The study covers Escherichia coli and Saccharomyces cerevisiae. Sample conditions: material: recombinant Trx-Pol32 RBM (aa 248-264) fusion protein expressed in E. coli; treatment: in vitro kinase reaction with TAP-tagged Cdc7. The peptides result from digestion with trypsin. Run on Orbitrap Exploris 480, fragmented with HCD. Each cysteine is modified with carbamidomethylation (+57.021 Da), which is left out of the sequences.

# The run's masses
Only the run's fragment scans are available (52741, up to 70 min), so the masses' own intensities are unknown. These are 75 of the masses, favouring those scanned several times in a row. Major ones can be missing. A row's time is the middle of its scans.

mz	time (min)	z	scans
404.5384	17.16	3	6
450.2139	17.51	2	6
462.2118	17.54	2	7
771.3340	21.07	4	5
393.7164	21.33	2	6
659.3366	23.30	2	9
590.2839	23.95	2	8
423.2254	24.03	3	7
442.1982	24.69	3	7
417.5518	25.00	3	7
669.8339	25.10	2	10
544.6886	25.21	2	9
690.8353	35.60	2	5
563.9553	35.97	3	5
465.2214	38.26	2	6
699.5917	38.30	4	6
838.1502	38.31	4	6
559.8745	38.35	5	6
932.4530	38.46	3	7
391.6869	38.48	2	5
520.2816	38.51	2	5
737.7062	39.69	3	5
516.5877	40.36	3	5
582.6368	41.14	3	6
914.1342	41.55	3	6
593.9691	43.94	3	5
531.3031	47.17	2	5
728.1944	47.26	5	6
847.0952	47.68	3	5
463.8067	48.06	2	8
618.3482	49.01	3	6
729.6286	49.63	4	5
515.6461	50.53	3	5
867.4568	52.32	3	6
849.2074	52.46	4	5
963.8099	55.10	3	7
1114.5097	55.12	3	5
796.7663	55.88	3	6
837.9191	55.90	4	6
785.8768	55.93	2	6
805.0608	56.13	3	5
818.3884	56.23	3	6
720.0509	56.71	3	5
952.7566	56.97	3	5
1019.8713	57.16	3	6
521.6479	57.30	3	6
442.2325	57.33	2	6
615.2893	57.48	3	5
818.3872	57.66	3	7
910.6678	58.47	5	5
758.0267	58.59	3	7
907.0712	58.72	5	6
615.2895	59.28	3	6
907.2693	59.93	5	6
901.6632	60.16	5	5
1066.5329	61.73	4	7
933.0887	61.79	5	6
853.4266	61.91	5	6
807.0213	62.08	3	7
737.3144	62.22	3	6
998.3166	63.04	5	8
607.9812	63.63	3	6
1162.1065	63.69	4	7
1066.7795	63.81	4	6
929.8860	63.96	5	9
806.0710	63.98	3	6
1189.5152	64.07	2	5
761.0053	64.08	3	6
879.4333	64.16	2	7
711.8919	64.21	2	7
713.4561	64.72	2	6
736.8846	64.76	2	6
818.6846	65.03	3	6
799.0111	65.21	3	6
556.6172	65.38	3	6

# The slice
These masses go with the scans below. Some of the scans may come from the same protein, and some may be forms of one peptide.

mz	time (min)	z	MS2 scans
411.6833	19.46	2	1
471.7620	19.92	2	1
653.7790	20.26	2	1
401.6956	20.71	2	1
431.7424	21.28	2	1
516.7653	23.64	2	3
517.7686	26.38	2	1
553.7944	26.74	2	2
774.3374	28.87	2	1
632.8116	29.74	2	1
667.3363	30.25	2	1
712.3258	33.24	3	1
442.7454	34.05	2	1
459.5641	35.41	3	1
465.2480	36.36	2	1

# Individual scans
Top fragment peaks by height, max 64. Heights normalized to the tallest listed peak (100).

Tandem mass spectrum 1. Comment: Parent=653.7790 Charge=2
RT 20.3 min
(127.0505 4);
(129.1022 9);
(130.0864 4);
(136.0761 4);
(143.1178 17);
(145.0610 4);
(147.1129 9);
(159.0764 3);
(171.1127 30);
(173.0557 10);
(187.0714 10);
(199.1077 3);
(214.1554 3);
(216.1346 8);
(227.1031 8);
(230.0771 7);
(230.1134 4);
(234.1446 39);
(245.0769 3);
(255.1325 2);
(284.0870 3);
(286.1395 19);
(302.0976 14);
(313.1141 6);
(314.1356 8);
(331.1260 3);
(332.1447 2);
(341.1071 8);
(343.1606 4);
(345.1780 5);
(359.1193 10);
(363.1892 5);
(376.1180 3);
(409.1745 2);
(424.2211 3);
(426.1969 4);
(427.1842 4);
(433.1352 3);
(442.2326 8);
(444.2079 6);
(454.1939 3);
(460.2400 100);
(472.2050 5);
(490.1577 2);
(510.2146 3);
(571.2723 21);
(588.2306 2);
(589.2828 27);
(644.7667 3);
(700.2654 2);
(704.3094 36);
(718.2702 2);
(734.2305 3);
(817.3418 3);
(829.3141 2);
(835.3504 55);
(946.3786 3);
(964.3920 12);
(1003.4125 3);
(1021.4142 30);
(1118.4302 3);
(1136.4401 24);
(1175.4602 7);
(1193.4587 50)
Fragment matches: 129.1022 y1-H2O+, 130.0864 y1-NH3+, 143.1178 a2+, 145.0610 GD-CO internal, 147.1129 y1+, 159.0764 GE-CO internal, 171.1127 b2+, 173.0557 GD internal, 187.0714 GE internal, 199.1077 EP-CO internal, 216.1346 y2-H2O+, 227.1031 EP internal, 230.0771 GDG internal, 234.1446 y2+, 245.0769 DE internal, 284.0870 DGE-H2O internal, 286.1395 b3+, 302.0976 DGE internal, 314.1356 PES internal, 343.1606 b4+, 345.1780 y3-H2O+, 359.1193 GDGE internal, 363.1892 y3+, 376.1180 EMD internal, 409.1745 y7-H2O++, 433.1352 DGEM internal, 442.2326 y4-H2O+, 444.2079 a5+, 454.1939 b5-H2O+, 460.2400 y4+, 472.2050 b5+, 571.2723 y5-H2O+, 588.2306 y11-H2O++, 589.2828 y5+, 644.7667 precursor-H2O++, 700.2654 b7-H2O+, 704.3094 y6+, 718.2702 b7+, 817.3418 y7-H2O+, 835.3504 y7+, 946.3786 y8-H2O+, 964.3920 y8+, 1003.4125 y9-H2O+, 1021.4142 y9+, 1118.4302 y10-H2O+, 1136.4401 y10+, 1175.4602 y11-H2O+, 1193.4587 y11+
Top hit: LGDGEMDEPESK [almost certain]
Source protein: Pyruvate dehydrogenase E1 component (aceE, P0AFG9)

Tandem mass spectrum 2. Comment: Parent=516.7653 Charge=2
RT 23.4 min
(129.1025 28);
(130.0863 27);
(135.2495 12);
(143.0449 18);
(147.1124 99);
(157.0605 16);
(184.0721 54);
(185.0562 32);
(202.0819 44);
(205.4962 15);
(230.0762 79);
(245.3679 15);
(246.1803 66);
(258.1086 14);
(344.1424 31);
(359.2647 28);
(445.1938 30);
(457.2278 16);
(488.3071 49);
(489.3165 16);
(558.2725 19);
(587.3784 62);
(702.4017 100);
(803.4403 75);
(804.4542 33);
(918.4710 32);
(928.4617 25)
Fragment matches: 129.1025 y1-H2O+, 130.0863 y1-NH3+, 147.1124 y1+, 202.0819 a2+, 230.0762 b2+, 246.1803 y2+, 344.1424 DVE internal, 359.2647 y3+, 445.1938 TDVE internal, 457.2278 DVEI internal, 488.3071 y4+, 587.3784 y5+, 702.4017 y6+, 918.4710 y8+
Top hit: NDTDVEIVK [almost certain]
Source protein: Macrolide export protein MacA (macA, P64176)

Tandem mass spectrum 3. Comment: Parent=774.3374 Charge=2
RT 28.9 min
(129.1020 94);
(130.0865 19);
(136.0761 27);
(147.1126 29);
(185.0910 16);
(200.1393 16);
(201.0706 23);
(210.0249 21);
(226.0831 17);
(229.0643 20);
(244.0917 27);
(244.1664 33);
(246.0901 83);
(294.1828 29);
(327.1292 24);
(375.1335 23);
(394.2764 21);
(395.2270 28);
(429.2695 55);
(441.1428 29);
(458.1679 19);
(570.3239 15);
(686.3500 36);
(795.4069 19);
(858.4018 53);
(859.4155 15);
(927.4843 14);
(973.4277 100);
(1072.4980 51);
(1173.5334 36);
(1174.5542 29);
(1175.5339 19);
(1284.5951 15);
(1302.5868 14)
Fragment matches: 129.1020 y1-H2O+, 130.0865 y1-NH3+, 136.0761 Y immonium, 147.1126 y1+, 226.0831 NE-H2O internal, 229.0643 b2-NH3+, 244.0917 NE internal, 246.0901 b2+, 294.1828 y2+, 375.1335 b3+, 395.2270 y3+, 458.1679 b4-H2O+, 686.3500 y5+, 858.4018 y7+, 973.4277 y8+, 1072.4980 y9+, 1173.5334 y10+, 1284.5951 y11-H2O+, 1302.5868 y11+
Top hit: MNETVDGDYQTFK [almost certain]
Source protein: Pyruvate dehydrogenase E1 component (aceE, P0AFG9)

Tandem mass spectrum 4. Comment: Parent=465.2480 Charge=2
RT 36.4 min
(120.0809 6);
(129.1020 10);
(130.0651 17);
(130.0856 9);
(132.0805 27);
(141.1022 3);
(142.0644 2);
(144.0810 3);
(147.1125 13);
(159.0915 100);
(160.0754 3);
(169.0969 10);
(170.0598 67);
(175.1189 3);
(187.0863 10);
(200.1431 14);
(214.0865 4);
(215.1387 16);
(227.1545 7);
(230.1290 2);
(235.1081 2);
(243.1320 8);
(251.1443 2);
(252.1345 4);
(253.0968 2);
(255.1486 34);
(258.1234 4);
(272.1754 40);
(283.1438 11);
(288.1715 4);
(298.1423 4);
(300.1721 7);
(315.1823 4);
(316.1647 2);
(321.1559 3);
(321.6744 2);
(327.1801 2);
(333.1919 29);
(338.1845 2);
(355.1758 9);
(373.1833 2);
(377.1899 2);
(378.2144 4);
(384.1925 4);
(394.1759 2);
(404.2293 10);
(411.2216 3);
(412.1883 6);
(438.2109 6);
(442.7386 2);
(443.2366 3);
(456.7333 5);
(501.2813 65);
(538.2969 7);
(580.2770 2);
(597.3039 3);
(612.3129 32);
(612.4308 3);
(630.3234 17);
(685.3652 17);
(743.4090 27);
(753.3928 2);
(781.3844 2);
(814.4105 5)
Fragment matches: 129.1020 y1-H2O+, 130.0856 y1-NH3+, 141.1022 PA-CO internal, 147.1125 y1+, 159.0915 W immonium, 169.0969 PA internal, 215.1387 LE-CO internal, 230.1290 AW-CO internal, 243.1320 LE internal, 251.1443 y4++, 258.1234 AW internal, 272.1754 a2+, 298.1423 EPA internal, 300.1721 b2+, 315.1823 y2-H2O+, 316.1647 y2-NH3+, 333.1919 y2+, 355.1758 PAW internal, 404.2293 y3+, 411.2216 LEPA internal, 456.7333 precursor-NH3++, 501.2813 y4+, 597.3039 b5+, 612.3129 y5-H2O+, 630.3234 y5+, 743.4090 y6+
Top hit: WLEPAWK [almost certain]
Source protein: Putative acid--amine ligase YgiC (ygiC, P0ADT7)

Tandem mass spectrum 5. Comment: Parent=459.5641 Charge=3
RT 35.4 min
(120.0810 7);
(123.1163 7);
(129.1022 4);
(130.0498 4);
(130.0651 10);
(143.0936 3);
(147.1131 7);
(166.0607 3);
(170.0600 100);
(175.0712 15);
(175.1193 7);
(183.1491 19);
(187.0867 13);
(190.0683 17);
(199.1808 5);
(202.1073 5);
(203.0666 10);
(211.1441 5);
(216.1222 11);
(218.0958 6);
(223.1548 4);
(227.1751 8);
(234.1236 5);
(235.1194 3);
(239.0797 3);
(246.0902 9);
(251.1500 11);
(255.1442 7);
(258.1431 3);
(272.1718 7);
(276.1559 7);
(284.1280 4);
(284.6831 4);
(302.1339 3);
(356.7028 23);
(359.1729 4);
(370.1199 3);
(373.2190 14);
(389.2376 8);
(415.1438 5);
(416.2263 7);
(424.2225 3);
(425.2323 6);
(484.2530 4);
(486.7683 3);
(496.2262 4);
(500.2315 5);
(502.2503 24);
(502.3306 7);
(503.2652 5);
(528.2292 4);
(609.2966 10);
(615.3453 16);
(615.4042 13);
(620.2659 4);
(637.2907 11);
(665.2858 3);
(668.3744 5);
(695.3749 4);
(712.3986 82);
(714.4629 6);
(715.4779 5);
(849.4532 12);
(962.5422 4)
Fragment matches: 175.1193 y1+, 255.1442 y2-NH3+, 272.1718 y2+, 356.7028 y6++, 373.2190 y3+, 415.1438 b3+, 416.2263 y7-H2O++, 425.2323 y7++, 484.2530 y4-H2O+, 500.2315 a4+, 528.2292 b4+, 615.3453 y5+, 637.2907 a5+, 665.2858 b5+, 695.3749 y6-NH3+, 712.3986 y6+, 849.4532 y7+, 962.5422 y8+
Top hit: WN(-nh3)MLHPLETPR [more likely than not]
Source protein: Pyruvate dehydrogenase E1 component (aceE, P0AFG9), if the peptide is right

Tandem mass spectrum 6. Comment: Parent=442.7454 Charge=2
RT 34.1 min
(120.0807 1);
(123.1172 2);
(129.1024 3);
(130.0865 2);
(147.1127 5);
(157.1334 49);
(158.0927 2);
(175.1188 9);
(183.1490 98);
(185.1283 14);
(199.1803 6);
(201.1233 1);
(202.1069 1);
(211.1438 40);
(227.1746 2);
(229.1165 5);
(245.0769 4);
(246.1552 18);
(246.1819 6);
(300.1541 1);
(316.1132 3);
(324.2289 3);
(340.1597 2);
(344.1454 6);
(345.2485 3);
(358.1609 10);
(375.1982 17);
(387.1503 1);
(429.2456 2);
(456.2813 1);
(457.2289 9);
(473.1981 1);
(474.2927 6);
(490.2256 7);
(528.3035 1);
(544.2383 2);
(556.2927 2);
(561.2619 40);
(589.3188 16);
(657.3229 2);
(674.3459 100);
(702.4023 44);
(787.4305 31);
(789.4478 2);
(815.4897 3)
Fragment matches: 157.1334 IA-CO internal, 158.0927 y1-NH3+, 175.1188 y1+, 183.1490 a2+, 185.1283 IA internal, 199.1803 II-CO internal, 211.1438 b2+, 227.1746 II internal, 245.0769 DE internal, 246.1552 y2+, 300.1541 IAD internal, 316.1132 ADE internal, 324.2289 b3+, 375.1982 y3+, 387.1503 ADEA internal, 473.1981 y4-NH3+, 490.2256 y4+, 544.2383 y5-NH3+, 561.2619 y5+, 657.3229 y6-NH3+, 674.3459 y6+, 787.4305 y7+
Top hit: PIIADEAR [almost certain]
Source protein: Pyruvate dehydrogenase E1 component (aceE, P0AFG9)

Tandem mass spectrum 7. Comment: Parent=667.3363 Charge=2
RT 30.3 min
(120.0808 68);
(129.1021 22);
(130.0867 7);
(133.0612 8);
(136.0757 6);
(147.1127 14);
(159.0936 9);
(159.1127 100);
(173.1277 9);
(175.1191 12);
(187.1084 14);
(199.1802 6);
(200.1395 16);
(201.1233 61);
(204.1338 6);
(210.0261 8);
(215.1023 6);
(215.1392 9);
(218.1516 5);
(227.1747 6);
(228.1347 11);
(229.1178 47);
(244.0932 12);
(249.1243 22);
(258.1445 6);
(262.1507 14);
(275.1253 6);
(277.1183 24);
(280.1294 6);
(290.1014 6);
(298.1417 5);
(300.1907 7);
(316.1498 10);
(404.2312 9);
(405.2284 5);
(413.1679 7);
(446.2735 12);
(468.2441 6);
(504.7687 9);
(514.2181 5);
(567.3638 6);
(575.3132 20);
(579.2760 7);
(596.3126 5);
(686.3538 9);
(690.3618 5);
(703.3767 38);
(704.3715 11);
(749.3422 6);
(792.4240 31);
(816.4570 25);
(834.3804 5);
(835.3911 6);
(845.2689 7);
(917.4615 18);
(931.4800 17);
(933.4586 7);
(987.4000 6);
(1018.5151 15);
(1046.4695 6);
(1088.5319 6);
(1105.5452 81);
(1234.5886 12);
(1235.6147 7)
Fragment matches: 175.1191 y1+, 201.1233 a2+, 229.1178 b2+, 262.1507 y2+, 298.1417 b3-H2O+, 316.1498 b3+, 446.2735 y4+, 575.3132 y5+, 703.3767 y6+, 816.4570 y7+, 931.4800 y8+, 1018.5151 y9+, 1105.5452 y10+, 1234.5886 y11+
Top hit: VESSDIQEALSR [almost certain]
Source protein: DNA replication licensing factor MCM4 (MCM4, P30665, Saccharomyces cerevisiae)

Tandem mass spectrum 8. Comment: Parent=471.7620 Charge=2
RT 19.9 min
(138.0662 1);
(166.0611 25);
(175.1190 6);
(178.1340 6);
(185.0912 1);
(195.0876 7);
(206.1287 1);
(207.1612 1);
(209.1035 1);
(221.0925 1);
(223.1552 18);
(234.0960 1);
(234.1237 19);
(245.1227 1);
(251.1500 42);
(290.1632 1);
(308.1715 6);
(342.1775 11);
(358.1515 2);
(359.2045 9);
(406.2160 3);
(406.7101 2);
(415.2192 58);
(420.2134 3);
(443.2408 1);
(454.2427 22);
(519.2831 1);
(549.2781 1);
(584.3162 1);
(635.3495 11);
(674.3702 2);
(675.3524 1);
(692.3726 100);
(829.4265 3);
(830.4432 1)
Fragment matches: 175.1190 y1+, 185.0912 PS internal, 195.0876 HG internal, 221.0925 GY internal, 223.1552 a2+, 245.1227 y2-NH3+, 251.1500 b2+, 290.1632 b3-H2O+, 308.1715 b3+, 342.1775 y3-NH3+, 358.1515 HGY internal, 359.2045 y3+, 406.2160 y7-H2O++, 406.7101 y7-NH3++, 415.2192 y7++, 584.3162 b5+, 635.3495 y5+, 675.3524 y6-NH3+, 692.3726 y6+, 829.4265 y7+
Top hit: LHGYLPSR [almost certain]
Source protein: Pyruvate dehydrogenase E1 component (aceE, P0AFG9)

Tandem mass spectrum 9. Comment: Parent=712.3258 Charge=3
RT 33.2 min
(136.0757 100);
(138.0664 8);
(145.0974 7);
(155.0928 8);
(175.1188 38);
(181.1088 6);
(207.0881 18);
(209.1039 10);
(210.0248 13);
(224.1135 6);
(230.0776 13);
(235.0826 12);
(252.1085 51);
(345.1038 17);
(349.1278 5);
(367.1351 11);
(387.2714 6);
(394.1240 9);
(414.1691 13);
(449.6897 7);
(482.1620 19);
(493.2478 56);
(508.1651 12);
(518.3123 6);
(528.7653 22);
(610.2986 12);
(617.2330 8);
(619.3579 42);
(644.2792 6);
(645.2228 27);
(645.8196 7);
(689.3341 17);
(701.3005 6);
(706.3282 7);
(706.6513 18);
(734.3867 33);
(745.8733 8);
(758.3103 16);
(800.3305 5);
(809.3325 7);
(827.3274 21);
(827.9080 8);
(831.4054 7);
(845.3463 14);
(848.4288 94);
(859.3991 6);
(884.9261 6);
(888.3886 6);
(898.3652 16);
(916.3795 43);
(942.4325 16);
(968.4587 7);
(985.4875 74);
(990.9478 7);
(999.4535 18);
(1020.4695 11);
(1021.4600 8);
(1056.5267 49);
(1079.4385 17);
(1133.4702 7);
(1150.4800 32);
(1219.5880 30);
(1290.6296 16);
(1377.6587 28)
Fragment matches: 136.0757 Y immonium, 175.1188 y1+, 181.1088 AH-CO internal, 209.1039 AH internal, 224.1135 a2+, 230.0776 ND internal, 235.0826 b2-NH3+, 252.1085 b2+, 345.1038 NDD internal, 349.1278 b3-H2O+, 367.1351 b3+, 387.2714 y3+, 394.1240 DDY internal, 414.1691 b7-H2O++, 449.6897 b8-H2O++, 482.1620 b4+, 493.2478 y8++, 508.1651 NDDY internal, 518.3123 y4+, 528.7653 y9++, 610.2986 y10++, 617.2330 a5+, 619.3579 y5+, 644.2792 b11++, 645.2228 b5+, 645.8196 y11++, 689.3341 y12++, 701.3005 b12++, 706.3282 precursor-H2O+++, 706.6513 precursor-NH3+++, 734.3867 y6+, 745.8733 y13++, 758.3103 b6+, 800.3305 b14-H2O++, 809.3325 b14++, 827.3274 b7-H2O+, 831.4054 y7-NH3+, 845.3463 b7+, 848.4288 y7+, 884.9261 y15++, 888.3886 a8+, 898.3652 b8-H2O+, 916.3795 b8+, 942.4325 y16++, 968.4587 y8-NH3+, 985.4875 y8+, 990.9478 y17-NH3++, 999.4535 y17++, 1056.5267 y9+, 1079.4385 b9+, 1150.4800 b10+, 1219.5880 y10+, 1290.6296 y11+, 1377.6587 y12+
Top hit: HNDDYLSAYAHNDTMLVR [almost certain]
Source protein: Murein hydrolase activator NlpD (nlpD, P0ADA3)

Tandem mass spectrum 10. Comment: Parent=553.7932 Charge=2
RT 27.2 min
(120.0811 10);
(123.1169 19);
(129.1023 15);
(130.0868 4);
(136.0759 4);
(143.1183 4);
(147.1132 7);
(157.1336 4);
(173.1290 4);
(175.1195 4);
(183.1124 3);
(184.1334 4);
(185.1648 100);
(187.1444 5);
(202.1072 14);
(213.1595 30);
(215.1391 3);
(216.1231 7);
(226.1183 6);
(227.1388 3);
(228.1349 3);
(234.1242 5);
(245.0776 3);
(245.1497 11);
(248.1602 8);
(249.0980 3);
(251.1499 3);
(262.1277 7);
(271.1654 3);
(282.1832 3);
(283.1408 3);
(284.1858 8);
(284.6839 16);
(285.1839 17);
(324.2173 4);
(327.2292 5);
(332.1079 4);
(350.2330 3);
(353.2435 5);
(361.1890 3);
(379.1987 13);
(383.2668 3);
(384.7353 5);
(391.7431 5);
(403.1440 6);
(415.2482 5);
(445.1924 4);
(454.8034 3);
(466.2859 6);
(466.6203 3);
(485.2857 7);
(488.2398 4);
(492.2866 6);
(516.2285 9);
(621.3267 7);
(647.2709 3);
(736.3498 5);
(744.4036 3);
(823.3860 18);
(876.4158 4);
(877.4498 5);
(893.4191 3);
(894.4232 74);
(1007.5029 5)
Fragment matches: 129.1023 y1-H2O+, 130.0868 y1-NH3+, 147.1132 y1+, 185.1648 a2+, 213.1595 b2+, 245.0776 DE internal, 248.1602 y2+, 332.1079 SDE internal, 361.1890 y3-H2O+, 379.1987 y3+, 403.1440 ASDE internal, 445.1924 SDEL internal, 492.2866 y4+, 621.3267 y5+, 736.3498 y6+, 823.3860 y7+, 876.4158 y8-H2O+, 894.4232 y8+, 1007.5029 y9+
Top hit: VIASDELMTK [almost certain]
Source protein: Putative acid--amine ligase YgiC (ygiC, P0ADT7)

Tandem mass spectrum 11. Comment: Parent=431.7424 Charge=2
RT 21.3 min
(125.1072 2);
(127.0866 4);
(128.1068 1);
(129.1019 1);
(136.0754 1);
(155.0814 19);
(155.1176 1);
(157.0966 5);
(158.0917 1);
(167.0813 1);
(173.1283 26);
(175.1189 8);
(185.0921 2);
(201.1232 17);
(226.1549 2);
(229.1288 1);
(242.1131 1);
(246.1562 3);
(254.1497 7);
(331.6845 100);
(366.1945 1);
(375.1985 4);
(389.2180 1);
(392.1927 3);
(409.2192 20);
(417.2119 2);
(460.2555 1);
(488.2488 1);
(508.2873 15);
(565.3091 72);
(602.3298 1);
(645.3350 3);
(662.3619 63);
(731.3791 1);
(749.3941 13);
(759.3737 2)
Fragment matches: 127.0866 PG-CO internal, 129.1019 GV-CO internal, 136.0754 Y immonium, 155.0814 PG internal, 157.0966 GV internal, 158.0917 y1-NH3+, 167.0813 SP-H2O internal, 173.1283 a2+, 175.1189 y1+, 185.0921 SP internal, 201.1232 b2+, 229.1288 y2-NH3+, 242.1131 SPG internal, 246.1562 y2+, 254.1497 PGV internal, 331.6845 y6++, 366.1945 y7-H2O++, 375.1985 y7++, 392.1927 y3-NH3+, 409.2192 y3+, 417.2119 PGVY internal, 488.2488 PGVYA internal, 508.2873 y4+, 565.3091 y5+, 645.3350 y6-NH3+, 662.3619 y6+, 731.3791 y7-H2O+, 749.3941 y7+
Top hit: ISPGVYAR [almost certain]
Source protein: Pyruvate dehydrogenase E1 component (aceE, P0AFG9)

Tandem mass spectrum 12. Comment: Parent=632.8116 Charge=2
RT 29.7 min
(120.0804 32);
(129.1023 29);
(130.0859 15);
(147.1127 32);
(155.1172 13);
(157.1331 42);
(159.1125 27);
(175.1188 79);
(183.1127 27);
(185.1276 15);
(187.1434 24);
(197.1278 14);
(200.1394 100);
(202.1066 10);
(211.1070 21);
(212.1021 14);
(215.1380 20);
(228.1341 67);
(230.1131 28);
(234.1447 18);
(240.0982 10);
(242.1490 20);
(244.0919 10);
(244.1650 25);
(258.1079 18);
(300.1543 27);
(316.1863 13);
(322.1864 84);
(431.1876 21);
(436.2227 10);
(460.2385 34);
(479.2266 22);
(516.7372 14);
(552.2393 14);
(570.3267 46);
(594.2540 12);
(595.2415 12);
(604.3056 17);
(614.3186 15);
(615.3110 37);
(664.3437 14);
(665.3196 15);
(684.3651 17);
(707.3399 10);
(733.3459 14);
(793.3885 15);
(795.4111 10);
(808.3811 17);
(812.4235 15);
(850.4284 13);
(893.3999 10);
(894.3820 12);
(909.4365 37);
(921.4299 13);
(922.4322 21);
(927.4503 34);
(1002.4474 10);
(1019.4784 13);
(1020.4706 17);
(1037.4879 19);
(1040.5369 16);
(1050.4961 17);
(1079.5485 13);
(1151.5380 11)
Fragment matches: 120.0804 F immonium, 175.1188 y1+, 187.1434 a2+, 197.1278 b2-H2O+, 215.1380 b2+, 322.1864 y2+, 516.7372 y8-H2O++, 552.2393 y4+, 665.3196 y5+, 793.3885 y6+, 922.4322 y7+, 1050.4961 y8+, 1151.5380 y9+
Top hit: LTQEQLDN(deam)FR [highly likely]
Source protein: Pyruvate dehydrogenase E1 component (aceE, P0AFG9)
Probable co-eluting peptide: NLQTTLDSMNK, charge 2, m/z 632.81; its peaks: 147.1127 y1+, 228.1341 b2+, 479.2266 y4+, 594.2540 y5+, 707.3399 y6+, 808.3811 y7+, 909.4365 y8+, 1037.4879 y9+

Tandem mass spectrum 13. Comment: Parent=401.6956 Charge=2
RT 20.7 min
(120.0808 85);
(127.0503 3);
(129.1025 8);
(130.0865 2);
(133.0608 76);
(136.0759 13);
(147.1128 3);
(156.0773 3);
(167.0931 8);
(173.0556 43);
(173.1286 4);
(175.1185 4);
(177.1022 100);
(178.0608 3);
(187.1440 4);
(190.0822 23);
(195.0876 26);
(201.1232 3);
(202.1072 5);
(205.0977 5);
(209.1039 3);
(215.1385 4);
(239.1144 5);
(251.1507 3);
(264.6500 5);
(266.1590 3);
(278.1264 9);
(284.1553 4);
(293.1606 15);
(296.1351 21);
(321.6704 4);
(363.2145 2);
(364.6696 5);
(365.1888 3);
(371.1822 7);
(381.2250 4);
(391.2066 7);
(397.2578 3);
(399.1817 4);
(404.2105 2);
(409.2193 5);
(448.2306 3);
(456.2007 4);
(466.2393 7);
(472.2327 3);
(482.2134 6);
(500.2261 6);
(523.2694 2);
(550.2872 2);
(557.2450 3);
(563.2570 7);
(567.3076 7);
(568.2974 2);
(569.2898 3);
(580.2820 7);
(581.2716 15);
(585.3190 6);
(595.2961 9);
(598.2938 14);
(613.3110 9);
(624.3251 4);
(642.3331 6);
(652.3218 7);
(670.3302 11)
Fragment matches: 120.0808 F immonium, 133.0608 y1+, 167.0931 GH-CO internal, 173.0556 y2-NH3+, 177.1022 a2+, 187.1440 TL-CO internal, 190.0822 y2+, 195.0876 GH internal, 205.0977 b2+, 215.1385 TL internal, 239.1144 HT internal, 278.1264 GHT-H2O internal, 296.1351 GHT internal, 364.6696 y7-NH3++, 371.1822 a4+, 399.1817 b4+, 404.2105 y4+, 409.2193 GHTL internal, 472.2327 a5+, 482.2134 b5-H2O+, 500.2261 b5+, 580.2820 y6-H2O+, 581.2716 y6-NH3+, 585.3190 a6+, 595.2961 b6-H2O+, 598.2938 y6+, 613.3110 b6+, 642.3331 a7+, 652.3218 b7-H2O+, 670.3302 b7+
Top hit: GFGHTLGN [highly likely]
Source protein: DNA-directed RNA polymerase subunit alpha (rpoA, P0A7Z6)

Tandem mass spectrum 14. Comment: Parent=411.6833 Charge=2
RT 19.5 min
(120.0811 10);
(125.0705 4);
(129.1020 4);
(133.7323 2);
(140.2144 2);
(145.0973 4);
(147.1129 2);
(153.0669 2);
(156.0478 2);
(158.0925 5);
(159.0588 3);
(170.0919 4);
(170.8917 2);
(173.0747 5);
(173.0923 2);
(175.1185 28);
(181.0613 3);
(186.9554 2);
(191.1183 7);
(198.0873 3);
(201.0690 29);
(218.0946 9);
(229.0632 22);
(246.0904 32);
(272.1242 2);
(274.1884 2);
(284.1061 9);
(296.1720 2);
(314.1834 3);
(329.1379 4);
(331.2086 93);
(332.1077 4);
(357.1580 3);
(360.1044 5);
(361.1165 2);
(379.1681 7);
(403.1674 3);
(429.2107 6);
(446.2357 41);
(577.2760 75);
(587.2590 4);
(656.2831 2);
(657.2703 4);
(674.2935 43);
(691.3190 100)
Fragment matches: 158.0925 y1-NH3+, 175.1185 y1+, 218.0946 a2+, 229.0632 b2-NH3+, 246.0904 b2+, 272.1242 DGV internal, 274.1884 y2+, 314.1834 y3-NH3+, 331.2086 y3+, 360.1044 b3-NH3+, 361.1165 NMD internal, 403.1674 precursor-NH3++, 429.2107 y4-NH3+, 446.2357 y4+, 577.2760 y5+, 674.2935 y6-NH3+, 691.3190 y6+
Top hit: MNMDGVR [almost certain]
Source protein: Pyruvate dehydrogenase E1 component (aceE, P0AFG9)

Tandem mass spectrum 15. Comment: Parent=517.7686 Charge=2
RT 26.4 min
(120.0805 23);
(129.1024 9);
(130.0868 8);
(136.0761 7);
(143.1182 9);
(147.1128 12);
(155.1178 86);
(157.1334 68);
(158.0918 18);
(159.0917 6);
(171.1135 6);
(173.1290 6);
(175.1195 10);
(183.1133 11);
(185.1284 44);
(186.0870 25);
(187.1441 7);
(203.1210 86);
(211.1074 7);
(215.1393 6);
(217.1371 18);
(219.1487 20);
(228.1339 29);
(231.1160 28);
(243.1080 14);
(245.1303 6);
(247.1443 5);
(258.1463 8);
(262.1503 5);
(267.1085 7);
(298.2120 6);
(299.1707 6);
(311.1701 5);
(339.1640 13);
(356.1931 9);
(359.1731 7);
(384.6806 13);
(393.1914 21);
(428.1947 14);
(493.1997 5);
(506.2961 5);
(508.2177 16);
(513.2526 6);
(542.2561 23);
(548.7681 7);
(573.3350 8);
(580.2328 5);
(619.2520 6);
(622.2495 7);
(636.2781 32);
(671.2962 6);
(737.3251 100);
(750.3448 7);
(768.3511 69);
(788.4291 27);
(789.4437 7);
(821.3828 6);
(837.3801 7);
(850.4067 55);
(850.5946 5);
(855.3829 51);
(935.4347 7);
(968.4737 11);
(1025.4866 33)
Fragment matches: 157.1334 a2+, 158.0918 y1-NH3+, 175.1195 y1+, 185.1284 b2+, 262.1503 y2+, 298.2120 b3+, 393.1914 y3+, 508.2177 y4+, 619.2520 y5-NH3+, 636.2781 y5+, 737.3251 y6+, 850.4067 y7+
Top hit: ALITQDMSR [almost certain]
Source protein: Putative acid--amine ligase YgiC (ygiC, P0ADT7)
Probable co-eluting peptide: VMLNAGLSPEHEEK, charge 3, m/z 518.59; its peaks: 147.1128 y1+, 231.1160 b2+, 542.2561 y4+, 671.2962 y5+, 768.3511 y6+, 855.3829 y7+, 968.4737 y8+, 1025.4866 y9+

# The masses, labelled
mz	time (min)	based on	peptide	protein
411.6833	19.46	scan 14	MNMDGVR	aceE
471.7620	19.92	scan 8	LHGYLPSR	aceE
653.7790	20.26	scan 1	LGDGEMDEPESK	aceE
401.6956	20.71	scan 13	GFGHTLGN	rpoA
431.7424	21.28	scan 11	ISPGVYAR	aceE
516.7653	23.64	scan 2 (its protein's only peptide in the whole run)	NDTDVEIVK	macA (rests on one peptide)
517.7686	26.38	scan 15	ALITQDMSR	ygiC
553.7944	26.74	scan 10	VIASDELMTK	ygiC
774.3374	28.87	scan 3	MNETVDGDYQTFK	aceE
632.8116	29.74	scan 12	LTQEQLDN(deam)FR	aceE
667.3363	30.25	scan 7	VESSDIQEALSR	MCM4
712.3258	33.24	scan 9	HNDDYLSAYAHNDTMLVR	nlpD
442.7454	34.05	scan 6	PIIADEAR	aceE
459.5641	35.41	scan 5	WN(-nh3)MLHPLETPR (uncertain)	aceE, if the peptide is right
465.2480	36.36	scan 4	WLEPAWK	ygiC

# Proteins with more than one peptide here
- Scans 1, 3, 6, 8, 11, 12 and 14: 7 peptides of Pyruvate dehydrogenase E1 component (aceE, P0AFG9). These scans cover residues 144-151, 158-167, 229-240, 315-327, 413-419, 459-466 and 518-525 of its 887 residues. Scan 5 may belong here too.
- Scans 4, 10 and 15: 3 peptides of Putative acid--amine ligase YgiC (ygiC, P0ADT7). These scans cover residues 66-75, 255-261 and 370-378 of its 386 residues.